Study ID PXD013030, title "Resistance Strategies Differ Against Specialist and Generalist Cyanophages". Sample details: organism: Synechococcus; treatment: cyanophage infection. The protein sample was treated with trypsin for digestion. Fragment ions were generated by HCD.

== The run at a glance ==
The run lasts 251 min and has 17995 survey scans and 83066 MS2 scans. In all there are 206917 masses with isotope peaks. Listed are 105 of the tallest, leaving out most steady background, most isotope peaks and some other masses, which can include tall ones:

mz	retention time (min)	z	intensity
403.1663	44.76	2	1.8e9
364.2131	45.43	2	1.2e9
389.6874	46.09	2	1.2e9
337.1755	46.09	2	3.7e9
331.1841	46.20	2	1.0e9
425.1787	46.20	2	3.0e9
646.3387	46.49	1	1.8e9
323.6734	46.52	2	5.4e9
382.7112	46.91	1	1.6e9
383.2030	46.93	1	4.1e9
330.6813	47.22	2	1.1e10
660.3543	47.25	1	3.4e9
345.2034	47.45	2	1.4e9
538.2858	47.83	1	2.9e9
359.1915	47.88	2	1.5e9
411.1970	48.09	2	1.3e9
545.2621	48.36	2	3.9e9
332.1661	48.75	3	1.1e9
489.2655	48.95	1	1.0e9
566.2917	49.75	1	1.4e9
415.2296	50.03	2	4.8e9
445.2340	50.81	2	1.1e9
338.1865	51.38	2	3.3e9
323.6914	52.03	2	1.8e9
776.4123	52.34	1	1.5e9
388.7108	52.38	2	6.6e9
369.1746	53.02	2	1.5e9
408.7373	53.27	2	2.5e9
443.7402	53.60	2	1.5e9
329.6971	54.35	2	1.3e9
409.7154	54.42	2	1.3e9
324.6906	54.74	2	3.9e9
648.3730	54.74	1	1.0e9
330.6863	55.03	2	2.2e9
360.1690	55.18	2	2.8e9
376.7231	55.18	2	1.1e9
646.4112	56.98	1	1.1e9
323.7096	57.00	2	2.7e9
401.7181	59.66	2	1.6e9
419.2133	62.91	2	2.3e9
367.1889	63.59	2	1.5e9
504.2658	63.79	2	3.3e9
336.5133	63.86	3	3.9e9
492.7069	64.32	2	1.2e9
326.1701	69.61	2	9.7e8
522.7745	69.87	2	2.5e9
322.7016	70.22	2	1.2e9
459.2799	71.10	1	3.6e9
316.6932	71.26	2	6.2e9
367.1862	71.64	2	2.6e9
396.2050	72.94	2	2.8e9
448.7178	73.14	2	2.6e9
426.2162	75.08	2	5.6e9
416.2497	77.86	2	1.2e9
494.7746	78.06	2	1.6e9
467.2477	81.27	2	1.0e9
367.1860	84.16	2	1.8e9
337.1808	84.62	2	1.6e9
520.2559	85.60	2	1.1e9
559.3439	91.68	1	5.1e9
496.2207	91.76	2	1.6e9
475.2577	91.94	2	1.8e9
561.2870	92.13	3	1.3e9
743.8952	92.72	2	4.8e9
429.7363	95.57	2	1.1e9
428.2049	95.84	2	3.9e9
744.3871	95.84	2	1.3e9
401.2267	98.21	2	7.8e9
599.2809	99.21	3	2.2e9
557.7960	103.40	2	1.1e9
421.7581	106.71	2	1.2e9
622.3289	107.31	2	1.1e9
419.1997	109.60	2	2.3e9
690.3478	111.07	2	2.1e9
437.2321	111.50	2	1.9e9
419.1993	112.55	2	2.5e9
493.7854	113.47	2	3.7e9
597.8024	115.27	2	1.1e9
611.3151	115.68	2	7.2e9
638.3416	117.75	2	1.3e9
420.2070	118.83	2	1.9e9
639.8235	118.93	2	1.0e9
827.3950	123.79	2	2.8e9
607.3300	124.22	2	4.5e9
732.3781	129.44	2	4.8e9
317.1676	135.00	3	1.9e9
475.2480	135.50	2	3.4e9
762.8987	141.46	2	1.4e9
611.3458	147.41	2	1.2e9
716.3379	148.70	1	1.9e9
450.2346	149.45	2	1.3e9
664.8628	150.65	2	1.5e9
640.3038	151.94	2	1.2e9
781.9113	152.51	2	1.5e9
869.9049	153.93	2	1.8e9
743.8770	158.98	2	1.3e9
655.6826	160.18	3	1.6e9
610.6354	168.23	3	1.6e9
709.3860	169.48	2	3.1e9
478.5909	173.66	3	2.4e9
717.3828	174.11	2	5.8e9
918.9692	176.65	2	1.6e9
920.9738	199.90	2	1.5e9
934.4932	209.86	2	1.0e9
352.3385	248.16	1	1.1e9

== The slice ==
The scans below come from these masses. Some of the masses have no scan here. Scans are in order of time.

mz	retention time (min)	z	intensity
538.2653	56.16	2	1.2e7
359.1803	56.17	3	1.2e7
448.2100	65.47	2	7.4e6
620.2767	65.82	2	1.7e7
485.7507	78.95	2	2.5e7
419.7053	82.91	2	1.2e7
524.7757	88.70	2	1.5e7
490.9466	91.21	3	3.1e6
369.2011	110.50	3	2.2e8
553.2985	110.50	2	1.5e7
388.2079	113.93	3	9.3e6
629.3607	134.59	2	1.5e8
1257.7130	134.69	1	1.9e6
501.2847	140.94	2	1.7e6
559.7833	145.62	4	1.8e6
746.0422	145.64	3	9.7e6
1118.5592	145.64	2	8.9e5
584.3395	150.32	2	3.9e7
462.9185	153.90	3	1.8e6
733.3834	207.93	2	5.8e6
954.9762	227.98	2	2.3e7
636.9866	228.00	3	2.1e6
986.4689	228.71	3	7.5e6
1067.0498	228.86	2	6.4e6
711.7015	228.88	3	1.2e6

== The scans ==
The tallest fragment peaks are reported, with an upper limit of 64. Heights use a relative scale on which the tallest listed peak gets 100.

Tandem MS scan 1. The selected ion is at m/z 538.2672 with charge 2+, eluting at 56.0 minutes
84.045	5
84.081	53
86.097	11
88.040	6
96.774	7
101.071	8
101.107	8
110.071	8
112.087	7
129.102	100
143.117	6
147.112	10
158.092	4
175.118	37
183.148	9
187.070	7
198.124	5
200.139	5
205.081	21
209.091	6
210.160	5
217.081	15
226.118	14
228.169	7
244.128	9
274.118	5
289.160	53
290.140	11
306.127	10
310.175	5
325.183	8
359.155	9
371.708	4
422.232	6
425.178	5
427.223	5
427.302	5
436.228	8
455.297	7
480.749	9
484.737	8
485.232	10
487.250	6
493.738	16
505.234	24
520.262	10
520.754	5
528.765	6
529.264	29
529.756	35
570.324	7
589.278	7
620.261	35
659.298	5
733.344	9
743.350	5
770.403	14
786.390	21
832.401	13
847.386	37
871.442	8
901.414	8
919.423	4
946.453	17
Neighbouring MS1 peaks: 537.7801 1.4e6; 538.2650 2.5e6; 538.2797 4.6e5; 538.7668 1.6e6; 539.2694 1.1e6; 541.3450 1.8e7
Matched peaks:
205.081: y2 +DA
306.127: y3 +T
589.278: y6 +PSV
832.401: y8 +DK
480.749: y9 2+ +K
244.128: b2 +DK
359.155: b3 +D
487.250: b4 +K
770.403: b7 +PSV
871.442: b8 +T
436.228: b8 2+
493.738: b9 2+ +D
187.070: y2-H2O
226.118: b2-H2O
427.223: b8-H2O 2+
484.737: b9-H2O 2+
485.232: b9-NH3 2+
88.040: a1
529.264: parent-H2O 2+
529.756: parent-NH3 2+
84.081: Imm-K-NH3
101.107: Imm-K
Proposed sequence: DKDKPSVTDA
Est. probability: 0.99

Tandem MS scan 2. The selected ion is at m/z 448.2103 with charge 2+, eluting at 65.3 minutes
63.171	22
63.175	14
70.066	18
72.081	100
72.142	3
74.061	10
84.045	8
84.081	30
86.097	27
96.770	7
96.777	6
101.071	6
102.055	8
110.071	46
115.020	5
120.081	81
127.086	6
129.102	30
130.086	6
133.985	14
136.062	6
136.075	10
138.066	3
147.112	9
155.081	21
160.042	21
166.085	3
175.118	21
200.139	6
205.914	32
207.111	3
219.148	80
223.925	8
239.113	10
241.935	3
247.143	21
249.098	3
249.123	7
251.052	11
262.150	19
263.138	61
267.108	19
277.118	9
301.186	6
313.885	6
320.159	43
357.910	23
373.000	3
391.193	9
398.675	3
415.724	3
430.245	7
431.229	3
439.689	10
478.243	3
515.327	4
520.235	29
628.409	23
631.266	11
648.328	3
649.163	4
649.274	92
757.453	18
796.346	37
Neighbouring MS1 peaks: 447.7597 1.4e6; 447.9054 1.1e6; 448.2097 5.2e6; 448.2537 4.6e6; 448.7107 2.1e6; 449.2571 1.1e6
Matched peaks:
175.118: y1 +R
262.150: y2 +S
391.193: y3 +E
520.235: y4 +E
649.274: y5 +E
796.346: y6 +F
398.675: y6 2+
247.143: b2 +VF
631.266: y5-H2O
219.148: a2
249.123: int. FE-CO
277.118: int. FE
72.081: Imm-V
84.045: Imm-E-H2O
102.055: Imm-E
120.081: Imm-F
Proposed sequence: VFEEESR
Est. probability: 0.99

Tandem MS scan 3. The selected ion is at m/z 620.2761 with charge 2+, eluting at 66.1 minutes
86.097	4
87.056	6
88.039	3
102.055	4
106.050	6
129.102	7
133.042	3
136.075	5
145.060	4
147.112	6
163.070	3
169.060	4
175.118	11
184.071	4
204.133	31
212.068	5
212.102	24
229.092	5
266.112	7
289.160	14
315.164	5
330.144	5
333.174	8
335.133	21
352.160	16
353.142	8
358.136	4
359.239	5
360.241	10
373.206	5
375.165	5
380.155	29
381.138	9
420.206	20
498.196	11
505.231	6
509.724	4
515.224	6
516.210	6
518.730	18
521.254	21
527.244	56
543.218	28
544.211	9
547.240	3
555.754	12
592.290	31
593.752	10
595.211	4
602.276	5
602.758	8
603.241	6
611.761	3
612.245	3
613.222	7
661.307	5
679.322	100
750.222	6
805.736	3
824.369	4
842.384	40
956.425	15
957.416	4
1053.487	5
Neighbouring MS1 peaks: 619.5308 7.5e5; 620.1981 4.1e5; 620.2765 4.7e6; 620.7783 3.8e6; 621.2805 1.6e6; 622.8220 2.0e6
Matched peaks:
147.112: y1 +K
204.133: y2 +G
333.174: y3 +E
420.206: y4 +S
521.254: y5 +T
592.290: y6 +A
679.322: y7 +S
842.384: y8 +Y
956.425: y9 +N
1053.487: y10 +P
527.244: y10 2+
555.754: y11 2+ +G
129.102: y1-H2O
315.164: y3-H2O
661.307: y7-H2O
824.369: y8-H2O
518.730: y10-NH3 2+
547.240: y11-NH3 2+
169.060: b2-H2O
266.112: b3-H2O
380.155: b4-H2O
381.138: b4-NH3
543.218: b5-H2O
102.055: a1
611.761: parent-NH3 2+
212.102: int. PN
375.165: int. PNY
87.056: Imm-N
136.075: Imm-Y
Proposed sequence: EGPNYSATSEGK
Est. probability: 0.99

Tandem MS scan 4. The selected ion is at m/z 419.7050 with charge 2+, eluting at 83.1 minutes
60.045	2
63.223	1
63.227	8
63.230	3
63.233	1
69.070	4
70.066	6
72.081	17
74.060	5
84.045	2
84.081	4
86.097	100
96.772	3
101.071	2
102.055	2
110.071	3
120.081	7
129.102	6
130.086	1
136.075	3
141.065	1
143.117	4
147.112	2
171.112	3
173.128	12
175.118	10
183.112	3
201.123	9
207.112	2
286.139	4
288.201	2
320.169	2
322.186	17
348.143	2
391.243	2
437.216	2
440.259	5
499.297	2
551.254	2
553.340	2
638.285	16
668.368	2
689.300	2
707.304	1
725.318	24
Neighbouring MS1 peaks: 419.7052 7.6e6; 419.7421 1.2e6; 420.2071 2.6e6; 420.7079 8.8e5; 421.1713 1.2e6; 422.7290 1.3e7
Matched peaks:
175.118: y1 +R
322.186: y2 +F
437.216: y3 +D
551.254: y4 +N
638.285: y5 +S
725.318: y6 +S
201.123: b2 +IS
707.304: y6-H2O
183.112: b2-H2O
173.128: a2
60.045: Imm-S
86.097: Imm-L/I
120.081: Imm-F
Proposed sequence: ISSNDFR
Est. probability: 0.99

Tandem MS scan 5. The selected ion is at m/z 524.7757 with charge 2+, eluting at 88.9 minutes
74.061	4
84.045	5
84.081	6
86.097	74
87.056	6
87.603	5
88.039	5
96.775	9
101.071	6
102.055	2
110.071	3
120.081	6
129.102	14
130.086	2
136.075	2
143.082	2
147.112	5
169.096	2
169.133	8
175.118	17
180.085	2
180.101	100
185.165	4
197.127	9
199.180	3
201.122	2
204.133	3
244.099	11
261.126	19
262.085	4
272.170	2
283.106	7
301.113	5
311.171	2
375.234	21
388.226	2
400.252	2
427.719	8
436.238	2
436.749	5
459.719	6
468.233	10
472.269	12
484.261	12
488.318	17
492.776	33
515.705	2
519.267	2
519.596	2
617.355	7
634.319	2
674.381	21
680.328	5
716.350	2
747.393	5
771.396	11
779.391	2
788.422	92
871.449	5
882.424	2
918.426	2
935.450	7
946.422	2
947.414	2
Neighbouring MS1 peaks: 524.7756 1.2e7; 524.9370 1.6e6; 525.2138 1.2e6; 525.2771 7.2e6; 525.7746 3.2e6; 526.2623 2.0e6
Matched peaks:
175.118: y1 +R
375.234: y3 +TV
488.318: y4 +I
617.355: y5 +E
674.381: y6 +G
788.422: y7 +N
935.450: y8 +M(ox)
468.233: y8 2+
261.126: b2 +LM(ox)
771.396: y7-NH3
918.426: y8-NH3
459.719: y8-NH3 2+
197.127: b2-CH4SO
311.171: b3-CH4SO
492.776: parent-CH4SO 2+
201.122: int. TV
262.085: int. M(ox)N
301.113: int. NGE
74.061: Imm-T
84.045: Imm-E-H2O
86.097: Imm-L/I
87.056: Imm-N
102.055: Imm-E
Proposed sequence: LM(ox)NGEITVR
Est. probability: 0.99

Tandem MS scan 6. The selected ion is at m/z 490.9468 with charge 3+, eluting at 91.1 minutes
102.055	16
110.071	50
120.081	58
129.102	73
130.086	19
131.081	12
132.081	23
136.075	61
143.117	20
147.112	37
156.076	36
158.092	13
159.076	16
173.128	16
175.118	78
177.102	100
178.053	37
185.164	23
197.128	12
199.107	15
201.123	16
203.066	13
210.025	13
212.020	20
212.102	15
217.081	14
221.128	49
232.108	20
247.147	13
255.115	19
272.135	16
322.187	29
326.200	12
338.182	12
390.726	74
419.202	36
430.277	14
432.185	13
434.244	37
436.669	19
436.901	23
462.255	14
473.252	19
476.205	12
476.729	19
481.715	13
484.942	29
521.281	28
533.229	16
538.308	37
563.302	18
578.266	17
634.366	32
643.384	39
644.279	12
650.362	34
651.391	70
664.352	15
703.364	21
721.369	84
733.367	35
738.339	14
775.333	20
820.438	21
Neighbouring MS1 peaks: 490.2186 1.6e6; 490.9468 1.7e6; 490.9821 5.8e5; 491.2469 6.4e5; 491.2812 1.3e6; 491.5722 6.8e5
Matched peaks:
147.112: y1 +K
462.255: y4 +SVE
563.302: y5 +T
664.352: y6 +T
721.369: y7 +G
820.438: y8 +V
538.308: b5
651.391: b6 +L
326.200: b6 2+
129.102: y1-H2O
130.086: y1-NH3
703.364: y7-H2O
521.281: b5-NH3
634.366: b6-NH3
158.092: a2
484.942: parent-H2O 3+
102.055: Imm-E
Proposed sequence: QGRPVLVGTTSVEK
Est. probability: 0.99

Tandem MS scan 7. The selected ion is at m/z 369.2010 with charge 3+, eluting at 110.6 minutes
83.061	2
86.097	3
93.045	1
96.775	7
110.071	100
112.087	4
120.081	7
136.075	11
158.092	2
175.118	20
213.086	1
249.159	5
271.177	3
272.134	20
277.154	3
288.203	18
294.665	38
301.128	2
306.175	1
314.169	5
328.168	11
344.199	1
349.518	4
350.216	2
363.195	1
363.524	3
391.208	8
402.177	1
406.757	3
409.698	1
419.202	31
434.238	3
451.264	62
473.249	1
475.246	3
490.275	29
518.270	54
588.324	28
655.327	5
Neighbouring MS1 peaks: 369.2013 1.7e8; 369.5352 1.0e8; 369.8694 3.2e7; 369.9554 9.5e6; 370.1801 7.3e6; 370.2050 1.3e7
Matched peaks:
175.118: y1 +R
288.203: y2 +L
451.264: y3 +Y
588.324: y4 +H
294.665: y4 2+
344.199: y5 2+ +V
475.246: y7 2+ +DF
272.134: b2 +RD
419.202: b3 +F
518.270: b4 +V
655.327: b5 +H
328.168: b5 2+
409.698: b6 2+ +Y
158.092: y1-NH3
271.177: y2-NH3
434.238: y3-NH3
402.177: b3-NH3
391.208: a3
490.275: a4
363.195: parent-H2O 3+
363.524: parent-NH3 3+
249.159: int. YL-CO
277.154: int. YL
301.128: int. HY
86.097: Imm-L/I
110.071: Imm-H
112.087: Imm-R-NH3
120.081: Imm-F
136.075: Imm-Y
Proposed sequence: RDFVHYLR
Est. probability: 0.99

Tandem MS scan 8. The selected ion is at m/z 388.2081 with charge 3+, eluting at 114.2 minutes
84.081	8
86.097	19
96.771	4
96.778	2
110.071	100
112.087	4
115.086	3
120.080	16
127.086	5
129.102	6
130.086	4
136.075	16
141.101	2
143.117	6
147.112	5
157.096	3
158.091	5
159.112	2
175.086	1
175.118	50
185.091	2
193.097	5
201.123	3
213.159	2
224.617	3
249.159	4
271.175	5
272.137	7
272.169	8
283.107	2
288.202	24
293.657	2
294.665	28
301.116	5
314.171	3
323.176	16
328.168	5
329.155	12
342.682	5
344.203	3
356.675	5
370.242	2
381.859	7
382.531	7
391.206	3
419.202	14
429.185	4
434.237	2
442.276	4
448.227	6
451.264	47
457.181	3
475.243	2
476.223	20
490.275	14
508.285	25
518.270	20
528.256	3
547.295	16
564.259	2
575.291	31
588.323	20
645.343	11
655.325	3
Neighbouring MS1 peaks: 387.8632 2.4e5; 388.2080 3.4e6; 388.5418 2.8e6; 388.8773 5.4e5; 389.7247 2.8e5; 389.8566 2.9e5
Relative to scan 7, this peptide measures about 57.02 Da heavier. The peaks in common include that scan's y1, y2, y3, y4, y4 2+ and y7 2+. Shifted by that mass, divided by the ion's charge: that scan's b2 to 329.155, b3 to 476.223, b4 to 575.291, b5 2+ to 356.675.
Matched peaks:
175.118: y1 +R
288.202: y2 +L
451.264: y3 +Y
588.323: y4 +H
294.665: y4 2+
475.243: y7 2+ +DFV
329.155: b2 +(cam)-RD
476.223: b3 +F
575.291: b4 +V
356.675: b5 2+ +H
158.091: y1-NH3
271.175: y2-NH3
434.237: y3-NH3
448.227: a3
547.295: a4
382.531: parent-NH3 3+
86.097: Imm-L/I
110.071: Imm-H
112.087: Imm-R-NH3
120.080: Imm-F
136.075: Imm-Y
Proposed sequence: (cam)-RDFVHYLR
Est. probability: 0.65
Runners-up: RD(cam)FVHYLR (0.05); something unlisted (0.30)

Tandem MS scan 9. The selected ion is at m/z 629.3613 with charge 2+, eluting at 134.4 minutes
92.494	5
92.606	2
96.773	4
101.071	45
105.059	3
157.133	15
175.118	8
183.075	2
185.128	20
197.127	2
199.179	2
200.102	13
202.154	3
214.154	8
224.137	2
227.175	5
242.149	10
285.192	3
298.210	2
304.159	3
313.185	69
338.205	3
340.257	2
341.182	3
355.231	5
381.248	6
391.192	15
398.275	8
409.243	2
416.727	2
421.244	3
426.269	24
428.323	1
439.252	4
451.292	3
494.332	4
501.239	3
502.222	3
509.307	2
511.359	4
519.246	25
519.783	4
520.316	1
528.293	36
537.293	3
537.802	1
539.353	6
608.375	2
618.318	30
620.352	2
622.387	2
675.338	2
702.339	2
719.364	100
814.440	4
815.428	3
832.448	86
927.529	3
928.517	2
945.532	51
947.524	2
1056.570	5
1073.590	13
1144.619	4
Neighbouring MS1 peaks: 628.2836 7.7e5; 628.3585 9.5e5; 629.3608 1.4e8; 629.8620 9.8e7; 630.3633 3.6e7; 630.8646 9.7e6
Matched peaks:
175.118: y1 +R
304.159: y2 +E
391.192: y3 +S
519.246: y4 +Q
618.318: y5 +V
719.364: y6 +T
832.448: y7 +L
416.727: y7 2+
945.532: y8 +L
1073.590: y9 +Q
537.293: y9 2+
1144.619: y10 +A
185.128: b2 +LA
313.185: b3 +Q
426.269: b4 +L
539.353: b5 +L
501.239: y4-H2O
502.222: y4-NH3
702.339: y6-NH3
814.440: y7-H2O
815.428: y7-NH3
927.529: y8-H2O
1056.570: y9-NH3
528.293: y9-H2O 2+
409.243: b4-NH3
622.387: b6-H2O
157.133: a2
285.192: a3
398.275: a4
511.359: a5
620.352: parent-H2O 2+
199.179: int. LL-CO
200.102: int. AQ
214.154: int. QL-CO
227.175: int. LL
242.149: int. QL
355.231: int. QLL
101.071: Imm-Q
Proposed sequence: LAQLLTVQSER
Est. probability: 0.99

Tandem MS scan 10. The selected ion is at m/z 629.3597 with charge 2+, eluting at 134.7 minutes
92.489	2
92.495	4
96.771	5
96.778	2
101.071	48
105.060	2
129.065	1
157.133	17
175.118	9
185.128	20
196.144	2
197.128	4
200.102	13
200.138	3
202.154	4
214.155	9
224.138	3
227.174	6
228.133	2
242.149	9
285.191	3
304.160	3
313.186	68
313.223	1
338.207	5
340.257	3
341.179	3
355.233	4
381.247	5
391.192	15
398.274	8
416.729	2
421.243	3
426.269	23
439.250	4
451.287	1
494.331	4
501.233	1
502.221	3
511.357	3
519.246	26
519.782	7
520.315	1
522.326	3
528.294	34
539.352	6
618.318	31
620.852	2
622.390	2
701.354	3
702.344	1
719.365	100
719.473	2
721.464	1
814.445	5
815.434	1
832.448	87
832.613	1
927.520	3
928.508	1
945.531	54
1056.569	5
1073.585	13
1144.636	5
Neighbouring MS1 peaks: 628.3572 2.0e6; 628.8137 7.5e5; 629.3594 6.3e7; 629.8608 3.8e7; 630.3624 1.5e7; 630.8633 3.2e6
Same precursor as scan 9 and at about the same time. Recurring here: that scan's y4, y5, y6, y7, y7 2+, y8, y9 and y10.
Matched peaks:
175.118: y1 +R
304.160: y2 +E
391.192: y3 +S
519.246: y4 +Q
618.318: y5 +V
719.365: y6 +T
832.448: y7 +L
416.729: y7 2+
945.531: y8 +L
1073.585: y9 +Q
1144.636: y10 +A
185.128: b2 +LA
313.186: b3 +Q
426.269: b4 +L
539.352: b5 +L
502.221: y4-NH3
701.354: y6-H2O
702.344: y6-NH3
814.445: y7-H2O
927.520: y8-H2O
928.508: y8-NH3
1056.569: y9-NH3
528.294: y9-H2O 2+
522.326: b5-NH3
622.390: b6-H2O
721.464: b7-H2O
157.133: a2
285.191: a3
398.274: a4
511.357: a5
200.102: int. AQ
200.138: int. VQ-CO
214.155: int. QL-CO
227.174: int. LL
228.133: int. VQ
242.149: int. QL
355.233: int. QLL
101.071: Imm-Q
Proposed sequence: LAQLLTVQSER
Est. probability: 0.99

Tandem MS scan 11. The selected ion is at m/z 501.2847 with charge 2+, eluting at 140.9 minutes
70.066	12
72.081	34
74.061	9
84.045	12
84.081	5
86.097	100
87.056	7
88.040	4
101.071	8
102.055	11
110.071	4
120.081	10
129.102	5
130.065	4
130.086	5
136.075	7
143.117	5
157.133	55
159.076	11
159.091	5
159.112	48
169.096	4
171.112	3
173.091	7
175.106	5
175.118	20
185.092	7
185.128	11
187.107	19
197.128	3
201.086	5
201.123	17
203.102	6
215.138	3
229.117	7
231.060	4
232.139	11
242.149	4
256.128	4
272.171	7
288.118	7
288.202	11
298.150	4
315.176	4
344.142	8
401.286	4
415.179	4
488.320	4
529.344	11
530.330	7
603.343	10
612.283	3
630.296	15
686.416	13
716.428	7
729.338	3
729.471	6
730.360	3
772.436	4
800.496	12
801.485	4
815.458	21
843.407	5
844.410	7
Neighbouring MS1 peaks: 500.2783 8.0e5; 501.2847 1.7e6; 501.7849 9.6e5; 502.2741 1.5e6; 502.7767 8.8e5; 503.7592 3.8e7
Matched peaks:
175.118: y1 +R
288.202: y2 +L
401.286: y3 +L
530.330: y4 +E
686.416: y6 +GV
815.458: y7 +E
187.107: b2 +SV
169.096: b2-H2O
159.112: a2
201.123: int. VE-CO
229.117: int. VE
415.179: int. EGVE
72.081: Imm-V
84.045: Imm-E-H2O
86.097: Imm-L/I
102.055: Imm-E
Proposed sequence: SVEGVELLR
Est. probability: 0.99

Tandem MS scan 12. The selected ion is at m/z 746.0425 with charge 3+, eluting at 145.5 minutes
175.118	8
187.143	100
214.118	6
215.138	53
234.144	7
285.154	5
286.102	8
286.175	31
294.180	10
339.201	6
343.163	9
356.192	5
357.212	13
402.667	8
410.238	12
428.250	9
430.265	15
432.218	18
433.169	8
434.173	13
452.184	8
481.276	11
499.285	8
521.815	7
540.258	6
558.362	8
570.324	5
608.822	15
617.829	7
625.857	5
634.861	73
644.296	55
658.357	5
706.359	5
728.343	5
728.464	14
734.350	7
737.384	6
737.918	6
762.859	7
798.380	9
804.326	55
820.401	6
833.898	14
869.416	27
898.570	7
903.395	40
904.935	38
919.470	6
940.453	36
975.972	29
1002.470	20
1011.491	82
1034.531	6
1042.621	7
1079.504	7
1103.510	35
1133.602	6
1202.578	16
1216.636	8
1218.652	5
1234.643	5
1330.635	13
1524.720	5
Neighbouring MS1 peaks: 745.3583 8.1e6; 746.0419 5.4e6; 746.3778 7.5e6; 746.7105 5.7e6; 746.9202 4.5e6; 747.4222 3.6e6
Matched peaks:
175.118: y1 +R
432.218: y3 +QE
644.296: y5 +PD
804.326: y6 +C(cam)
402.667: y6 2+
903.395: y7 +V
1002.470: y8 +V
1103.510: y9 +T
1202.578: y10 +V
1330.635: y11 +Q
734.350: y12 2+ +H
1524.720: y13 +G
762.859: y13 2+
798.380: y14 2+ +A
833.898: y15 2+ +A
869.416: y16 2+ +A
904.935: y17 2+ +A
940.453: y18 2+ +A
975.972: y19 2+ +A
1011.491: y20 2+ +A
215.138: b2 +TL
286.175: b3 +A
357.212: b4 +A
428.250: b5 +A
499.285: b6 +A
570.324: b7 +A
1034.531: b12
1133.602: b13 +V
1234.643: b14 +T
617.829: b14 2+
339.201: b4-H2O
410.238: b5-H2O
481.276: b6-H2O
1216.636: b14-H2O
608.822: b14-H2O 2+
658.357: b15-H2O 2+
187.143: a2
214.118: int. AAA
285.154: int. AAAA
Proposed sequence: TLAAAAAAAGHQVTVVC(cam)PDQER
Est. probability: 0.99

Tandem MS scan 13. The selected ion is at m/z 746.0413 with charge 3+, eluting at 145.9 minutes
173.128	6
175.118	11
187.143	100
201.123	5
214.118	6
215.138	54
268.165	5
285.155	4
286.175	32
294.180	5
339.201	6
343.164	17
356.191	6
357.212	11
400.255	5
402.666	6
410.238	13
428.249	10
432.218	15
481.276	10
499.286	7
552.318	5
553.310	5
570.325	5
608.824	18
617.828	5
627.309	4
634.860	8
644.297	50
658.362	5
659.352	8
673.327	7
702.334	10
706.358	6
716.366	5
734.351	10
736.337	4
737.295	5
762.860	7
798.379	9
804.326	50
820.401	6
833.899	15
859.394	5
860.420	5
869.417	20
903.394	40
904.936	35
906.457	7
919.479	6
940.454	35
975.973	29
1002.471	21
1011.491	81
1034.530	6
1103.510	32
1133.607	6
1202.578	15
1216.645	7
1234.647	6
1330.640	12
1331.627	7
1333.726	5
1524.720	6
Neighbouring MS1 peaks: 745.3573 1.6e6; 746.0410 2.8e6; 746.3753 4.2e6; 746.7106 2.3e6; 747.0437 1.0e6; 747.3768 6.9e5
The same precursor as scan 12 and at about the same time. Shared peaks include that scan's y13 2+, y14 2+, y15 2+, y16 2+, y17 2+, y18 2+, y19 2+ and y20 2+.
Matched peaks:
175.118: y1 +R
432.218: y3 +QE
644.297: y5 +PD
804.326: y6 +C(cam)
402.666: y6 2+
903.394: y7 +V
1002.471: y8 +V
1103.510: y9 +T
1202.578: y10 +V
1330.640: y11 +Q
734.351: y12 2+ +H
1524.720: y13 +G
762.860: y13 2+
798.379: y14 2+ +A
833.899: y15 2+ +A
869.417: y16 2+ +A
904.936: y17 2+ +A
940.454: y18 2+ +A
975.973: y19 2+ +A
1011.491: y20 2+ +A
215.138: b2 +TL
286.175: b3 +A
357.212: b4 +A
428.249: b5 +A
499.286: b6 +A
570.325: b7 +A
1034.530: b12
1133.607: b13 +V
1234.647: b14 +T
617.828: b14 2+
1333.726: b15 +V
860.420: y16-H2O 2+
268.165: b3-H2O
339.201: b4-H2O
410.238: b5-H2O
481.276: b6-H2O
1216.645: b14-H2O
608.824: b14-H2O 2+
658.362: b15-H2O 2+
187.143: a2
400.255: a5
173.128: int. VT-CO
201.123: int. VT
214.118: int. AAA
285.155: int. AAAA
Proposed sequence: TLAAAAAAAGHQVTVVC(cam)PDQER
Est. probability: 0.99

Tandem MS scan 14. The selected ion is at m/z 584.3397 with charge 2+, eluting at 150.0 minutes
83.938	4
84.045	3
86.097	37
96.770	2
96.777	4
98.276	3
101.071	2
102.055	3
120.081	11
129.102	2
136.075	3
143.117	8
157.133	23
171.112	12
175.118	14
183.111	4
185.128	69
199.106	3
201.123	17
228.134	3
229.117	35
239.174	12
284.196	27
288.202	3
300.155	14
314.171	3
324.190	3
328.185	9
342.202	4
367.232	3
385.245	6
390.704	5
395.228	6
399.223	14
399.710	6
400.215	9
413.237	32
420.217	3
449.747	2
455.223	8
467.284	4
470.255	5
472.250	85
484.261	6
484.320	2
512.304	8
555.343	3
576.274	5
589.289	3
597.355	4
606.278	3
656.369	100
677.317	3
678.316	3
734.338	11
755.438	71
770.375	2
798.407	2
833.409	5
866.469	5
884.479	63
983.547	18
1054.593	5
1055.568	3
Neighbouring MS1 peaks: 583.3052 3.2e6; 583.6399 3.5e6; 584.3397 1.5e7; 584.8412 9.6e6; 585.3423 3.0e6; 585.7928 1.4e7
Matched peaks:
175.118: y1 +R
472.250: y4 +PAE
656.369: y6 +AI
755.438: y7 +V
884.479: y8 +E
983.547: y9 +V
1054.593: y10 +A
185.128: b2 +LA
284.196: b3 +V
413.237: b4 +E
512.304: b5 +V
455.223: y4-NH3
866.469: y8-H2O
395.228: b4-H2O
157.133: a2
385.245: a4
143.117: int. AV-CO
171.112: int. AV
201.123: int. VE-CO
229.117: int. VE
300.155: int. AVE
328.185: int. VEV
399.223: int. AVEV
84.045: Imm-E-H2O
86.097: Imm-L/I
102.055: Imm-E
Proposed sequence: LAVEVAIPAER
Est. probability: 0.99

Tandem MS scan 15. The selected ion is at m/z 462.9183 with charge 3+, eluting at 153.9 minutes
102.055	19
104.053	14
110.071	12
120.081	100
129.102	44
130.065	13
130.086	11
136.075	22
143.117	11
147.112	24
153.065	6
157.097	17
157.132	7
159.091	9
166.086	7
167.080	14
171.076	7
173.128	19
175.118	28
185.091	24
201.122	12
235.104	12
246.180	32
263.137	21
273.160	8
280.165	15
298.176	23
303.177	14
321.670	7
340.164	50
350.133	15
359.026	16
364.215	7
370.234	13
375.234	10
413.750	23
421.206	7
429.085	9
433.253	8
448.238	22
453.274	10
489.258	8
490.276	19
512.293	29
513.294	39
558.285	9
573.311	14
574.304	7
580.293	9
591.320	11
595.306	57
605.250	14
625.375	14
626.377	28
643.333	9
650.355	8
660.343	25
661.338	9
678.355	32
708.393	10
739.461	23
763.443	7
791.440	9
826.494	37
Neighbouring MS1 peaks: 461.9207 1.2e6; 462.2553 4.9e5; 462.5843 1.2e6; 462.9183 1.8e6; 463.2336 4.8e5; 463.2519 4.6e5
Matched peaks:
147.112: y1 +K
246.180: y2 +V
448.238: y4 +SD
595.306: y5 +F
708.393: y6 +L
433.253: b3 +RLY
490.276: b4 +G
591.320: b5 +T
678.355: b6 +S
791.440: b7 +L
129.102: y1-H2O
130.086: y1-NH3
573.311: b5-H2O
660.343: b6-H2O
650.355: a6
763.443: a7
350.133: int. FSD
120.081: Imm-F
136.075: Imm-Y
Proposed sequence: RLYGTSLFSDVK selected as M+1
Est. probability: 0.99

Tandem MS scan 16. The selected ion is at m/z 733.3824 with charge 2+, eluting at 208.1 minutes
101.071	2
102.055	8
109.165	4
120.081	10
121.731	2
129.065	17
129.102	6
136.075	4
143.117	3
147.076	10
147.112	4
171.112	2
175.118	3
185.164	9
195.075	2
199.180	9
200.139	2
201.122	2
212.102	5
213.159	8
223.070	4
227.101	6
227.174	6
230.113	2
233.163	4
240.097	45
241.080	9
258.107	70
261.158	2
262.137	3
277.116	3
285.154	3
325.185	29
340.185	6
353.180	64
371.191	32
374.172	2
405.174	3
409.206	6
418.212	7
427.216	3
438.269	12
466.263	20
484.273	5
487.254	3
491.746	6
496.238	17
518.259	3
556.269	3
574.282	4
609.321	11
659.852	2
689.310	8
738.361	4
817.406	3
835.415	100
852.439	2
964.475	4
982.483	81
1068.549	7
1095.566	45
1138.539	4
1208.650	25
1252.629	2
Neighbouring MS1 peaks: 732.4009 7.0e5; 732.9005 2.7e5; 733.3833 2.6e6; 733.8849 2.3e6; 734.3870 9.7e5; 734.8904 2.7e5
Matched peaks:
147.112: y1 +K
262.137: y2 +D
409.206: y3 +F
496.238: y4 +S
609.321: y5 +I
738.361: y6 +E
835.415: y7 +P
418.212: y7 2+
982.483: y8 +F
491.746: y8 2+
1095.566: y9 +I
1208.650: y10 +I
258.107: b2 +EQ
371.191: b3 +I
484.273: b4 +I
129.102: y1-H2O
817.406: y7-H2O
964.475: y8-H2O
659.852: y11-H2O 2+
240.097: b2-H2O
241.080: b2-NH3
353.180: b3-H2O
466.263: b4-H2O
102.055: a1
230.113: a2
199.180: int. II-CO
201.122: int. IS
227.101: int. PE
227.174: int. II
233.163: int. IF-CO
261.158: int. IF
340.185: int. PEI
427.216: int. PEIS
487.254: int. IFPE
574.282: int. PEISF
689.310: int. PEISFD
101.071: Imm-Q
120.081: Imm-F
Proposed sequence: EQIIFPEISFDK
Est. probability: 0.70
Runners-up: EQLIFPEISFDK (0.25)

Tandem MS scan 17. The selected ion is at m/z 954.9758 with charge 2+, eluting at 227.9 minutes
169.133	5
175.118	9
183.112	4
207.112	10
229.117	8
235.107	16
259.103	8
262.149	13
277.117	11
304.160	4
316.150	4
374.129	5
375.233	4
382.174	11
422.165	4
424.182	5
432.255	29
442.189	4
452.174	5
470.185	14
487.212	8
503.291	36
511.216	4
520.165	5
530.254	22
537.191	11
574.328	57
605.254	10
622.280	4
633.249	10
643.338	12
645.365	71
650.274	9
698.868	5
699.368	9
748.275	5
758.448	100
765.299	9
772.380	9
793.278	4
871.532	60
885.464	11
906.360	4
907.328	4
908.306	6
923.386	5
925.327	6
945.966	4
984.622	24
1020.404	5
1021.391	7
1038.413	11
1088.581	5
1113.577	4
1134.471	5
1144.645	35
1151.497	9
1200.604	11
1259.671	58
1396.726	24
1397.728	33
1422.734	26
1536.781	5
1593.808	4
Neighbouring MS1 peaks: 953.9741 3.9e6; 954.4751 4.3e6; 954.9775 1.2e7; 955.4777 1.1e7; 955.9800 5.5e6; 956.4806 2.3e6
Matched peaks:
175.118: y1 +R
262.149: y2 +S
375.233: y3 +L
432.255: y4 +G
503.291: y5 +A
574.328: y6 +A
645.365: y7 +A
758.448: y8 +L
871.532: y9 +I
984.622: y10 +L
1144.645: y11 +C(cam)
1259.671: y12 +D
1422.734: y13 +Y
1536.781: y14 +N
1593.808: y15 +G
229.117: b2 +LD
316.150: b3 +S
487.212: b5 +GN
650.274: b6 +Y
765.299: b7 +D
925.327: b8 +C(cam)
1038.413: b9 +L
1151.497: b10 +I
470.185: b5-NH3
633.249: b6-NH3
748.275: b7-NH3
907.328: b8-H2O
908.306: b8-NH3
1020.404: b9-H2O
1021.391: b9-NH3
1134.471: b10-NH3
622.280: a6
945.966: parent-H2O 2+
259.103: int. SGN
374.129: int. DSGN
422.165: int. SGNY
Proposed sequence: LDSGNYDC(cam)LILAAAGLSR
Est. probability: 0.99

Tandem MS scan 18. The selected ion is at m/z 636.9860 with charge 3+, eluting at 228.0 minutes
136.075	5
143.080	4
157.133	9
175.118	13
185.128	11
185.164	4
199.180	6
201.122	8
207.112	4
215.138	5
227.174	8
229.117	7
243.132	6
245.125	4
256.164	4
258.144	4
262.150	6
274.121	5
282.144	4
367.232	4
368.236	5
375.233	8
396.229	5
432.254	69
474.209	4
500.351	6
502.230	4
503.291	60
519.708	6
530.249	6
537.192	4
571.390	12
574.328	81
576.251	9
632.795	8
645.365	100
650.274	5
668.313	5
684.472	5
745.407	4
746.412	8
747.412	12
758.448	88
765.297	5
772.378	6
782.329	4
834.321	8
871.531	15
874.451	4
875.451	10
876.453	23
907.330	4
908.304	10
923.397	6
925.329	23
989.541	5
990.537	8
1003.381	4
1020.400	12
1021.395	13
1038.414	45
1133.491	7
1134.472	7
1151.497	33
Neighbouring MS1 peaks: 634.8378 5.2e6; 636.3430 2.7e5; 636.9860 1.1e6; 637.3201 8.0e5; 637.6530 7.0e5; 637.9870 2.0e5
Same neutral mass as scan 17, in a different charge state and at about the same time. The peaks in common include scan 17's y2, y3, y4, y5, y6, y7, y8 and y9.
Matched peaks:
175.118: y1 +R
262.150: y2 +S
375.233: y3 +L
432.254: y4 +G
503.291: y5 +A
574.328: y6 +A
645.365: y7 +A
758.448: y8 +L
871.531: y9 +I
229.117: b2 +LD
650.274: b6
765.297: b7 +D
925.329: b8 +C(cam)
1038.414: b9 +L
1151.497: b10 +I
245.125: y2-NH3
908.304: b8-NH3
1020.400: b9-H2O
1021.395: b9-NH3
1133.491: b10-H2O
1134.472: b10-NH3
201.122: a2
143.080: int. AA
157.133: int. LA-CO
185.128: int. LA
199.180: int. LI-CO
227.174: int. LI
256.164: int. LAA
258.144: int. GLS
274.121: int. C(cam)L
502.230: int. DC(cam)LI
136.075: Imm-Y
Proposed sequence: LDSGNYDC(cam)LILAAAGLSR
Est. probability: 0.99

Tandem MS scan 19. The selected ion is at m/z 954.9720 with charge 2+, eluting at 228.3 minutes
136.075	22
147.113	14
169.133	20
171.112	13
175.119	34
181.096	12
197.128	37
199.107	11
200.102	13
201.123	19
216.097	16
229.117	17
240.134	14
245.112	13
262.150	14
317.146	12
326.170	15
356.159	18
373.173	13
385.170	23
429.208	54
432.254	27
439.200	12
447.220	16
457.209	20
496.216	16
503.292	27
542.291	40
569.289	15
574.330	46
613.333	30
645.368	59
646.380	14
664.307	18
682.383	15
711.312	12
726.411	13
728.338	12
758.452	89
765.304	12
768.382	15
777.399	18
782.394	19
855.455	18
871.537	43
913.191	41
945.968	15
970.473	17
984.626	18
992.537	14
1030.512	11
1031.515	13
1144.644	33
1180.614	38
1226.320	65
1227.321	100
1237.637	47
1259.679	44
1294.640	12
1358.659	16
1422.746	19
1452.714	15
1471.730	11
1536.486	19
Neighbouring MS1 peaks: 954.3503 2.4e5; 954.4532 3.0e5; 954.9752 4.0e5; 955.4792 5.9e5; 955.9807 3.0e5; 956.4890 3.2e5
Same neutral mass as scan 18, at another charge and at about the same time. Shared peaks include that scan's y1, y2, y4, y5, y6, y7, y8 and y9.
Matched peaks:
175.119: y1 +R
262.150: y2 +S
432.254: y4 +GL
503.292: y5 +A
574.330: y6 +A
645.368: y7 +A
758.452: y8 +L
871.537: y9 +I
984.626: y10 +L
1144.644: y11 +C(cam)
1259.679: y12 +D
1422.746: y13 +Y
229.117: b2 +LD
373.173: b4 +SG
765.304: b7 +NYD
201.123: a2
945.968: parent-H2O 2+
200.102: int. AAG
136.075: Imm-Y
Proposed sequence: LDSGNYDC(cam)LILAAAGLSR
Est. probability: 0.99

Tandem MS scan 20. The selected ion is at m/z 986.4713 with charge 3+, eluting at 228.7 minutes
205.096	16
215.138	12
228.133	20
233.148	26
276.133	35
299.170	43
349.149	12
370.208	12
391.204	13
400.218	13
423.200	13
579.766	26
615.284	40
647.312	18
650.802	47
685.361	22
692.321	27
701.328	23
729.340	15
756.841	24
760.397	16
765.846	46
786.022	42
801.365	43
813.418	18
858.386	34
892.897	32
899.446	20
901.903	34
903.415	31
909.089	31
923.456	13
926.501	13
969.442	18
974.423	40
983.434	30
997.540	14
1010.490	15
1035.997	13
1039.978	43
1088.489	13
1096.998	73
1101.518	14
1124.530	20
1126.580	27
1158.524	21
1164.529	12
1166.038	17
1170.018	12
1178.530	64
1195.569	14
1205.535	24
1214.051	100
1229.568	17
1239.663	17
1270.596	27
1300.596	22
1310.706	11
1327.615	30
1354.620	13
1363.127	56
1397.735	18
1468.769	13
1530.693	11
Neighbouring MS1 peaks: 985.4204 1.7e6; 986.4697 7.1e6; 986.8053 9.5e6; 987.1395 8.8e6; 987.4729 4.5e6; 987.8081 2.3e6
Matched peaks: nothing assigned
Proposed sequence: no confident match

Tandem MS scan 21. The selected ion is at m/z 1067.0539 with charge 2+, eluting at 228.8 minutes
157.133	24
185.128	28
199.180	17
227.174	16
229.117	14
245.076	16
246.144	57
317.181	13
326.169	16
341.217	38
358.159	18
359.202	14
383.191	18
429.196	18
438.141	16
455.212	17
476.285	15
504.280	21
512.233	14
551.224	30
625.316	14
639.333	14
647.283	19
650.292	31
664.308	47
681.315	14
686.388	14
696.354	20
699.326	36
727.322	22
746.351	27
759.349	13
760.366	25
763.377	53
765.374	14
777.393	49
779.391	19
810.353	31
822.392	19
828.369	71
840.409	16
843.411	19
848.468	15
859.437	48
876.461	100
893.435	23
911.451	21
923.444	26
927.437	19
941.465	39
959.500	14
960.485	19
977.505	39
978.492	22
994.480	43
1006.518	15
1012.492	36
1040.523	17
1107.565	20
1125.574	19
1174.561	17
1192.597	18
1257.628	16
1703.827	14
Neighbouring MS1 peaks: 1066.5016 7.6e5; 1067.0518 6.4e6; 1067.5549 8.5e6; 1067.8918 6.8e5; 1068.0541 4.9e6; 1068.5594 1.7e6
Matched peaks:
246.144: y2 +IN
317.181: y3 +A
1257.628: y13
227.174: b2 +LI
341.217: b3 +N
504.280: b4 +Y
664.308: b5 +C(cam)
777.393: b6 +L
876.461: b7 +V
977.505: b8 +T
1192.597: b11 +GGT
1703.827: b16
229.117: y2-NH3
647.283: b5-NH3
760.366: b6-NH3
859.437: b7-NH3
959.500: b8-H2O
960.485: b8-NH3
199.180: a2
476.285: a4
848.468: a7
326.169: int. PLD
358.159: int. LDE
383.191: int. GPLD
429.196: int. DELA
438.141: int. NYC(cam)
455.212: int. PLDE
551.224: int. INYC(cam)
639.333: int. PLDELA
Proposed sequence: LINYC(cam)LVTGGTGPLDELAIN
Est. probability: 0.90

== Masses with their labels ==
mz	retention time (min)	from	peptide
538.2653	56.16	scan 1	DKDKPSVTDA
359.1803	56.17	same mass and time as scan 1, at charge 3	DKDKPSVTDA
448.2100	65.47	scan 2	VFEEESR
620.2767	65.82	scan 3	EGPNYSATSEGK
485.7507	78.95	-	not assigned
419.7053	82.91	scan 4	ISSNDFR
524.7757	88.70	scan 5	LM(ox)NGEITVR
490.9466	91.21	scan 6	QGRPVLVGTTSVEK
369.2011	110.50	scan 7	RDFVHYLR
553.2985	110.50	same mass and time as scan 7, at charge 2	RDFVHYLR
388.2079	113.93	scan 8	(cam)-RDFVHYLR (uncertain)
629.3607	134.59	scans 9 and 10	LAQLLTVQSER
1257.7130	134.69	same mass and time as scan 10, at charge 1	LAQLLTVQSER
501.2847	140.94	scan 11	SVEGVELLR
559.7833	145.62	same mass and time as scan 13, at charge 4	TLAAAAAAAGHQVTVVC(cam)PDQER
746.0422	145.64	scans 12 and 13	TLAAAAAAAGHQVTVVC(cam)PDQER
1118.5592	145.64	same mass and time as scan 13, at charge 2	TLAAAAAAAGHQVTVVC(cam)PDQER
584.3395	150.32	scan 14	LAVEVAIPAER
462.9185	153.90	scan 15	RLYGTSLFSDVK selected as M+1
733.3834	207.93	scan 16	EQIIFPEISFDK (I or L uncertain)
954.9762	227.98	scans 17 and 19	LDSGNYDC(cam)LILAAAGLSR
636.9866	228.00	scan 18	LDSGNYDC(cam)LILAAAGLSR
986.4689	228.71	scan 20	not assigned
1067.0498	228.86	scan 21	LINYC(cam)LVTGGTGPLDELAIN
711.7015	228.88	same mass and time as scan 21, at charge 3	LINYC(cam)LVTGGTGPLDELAIN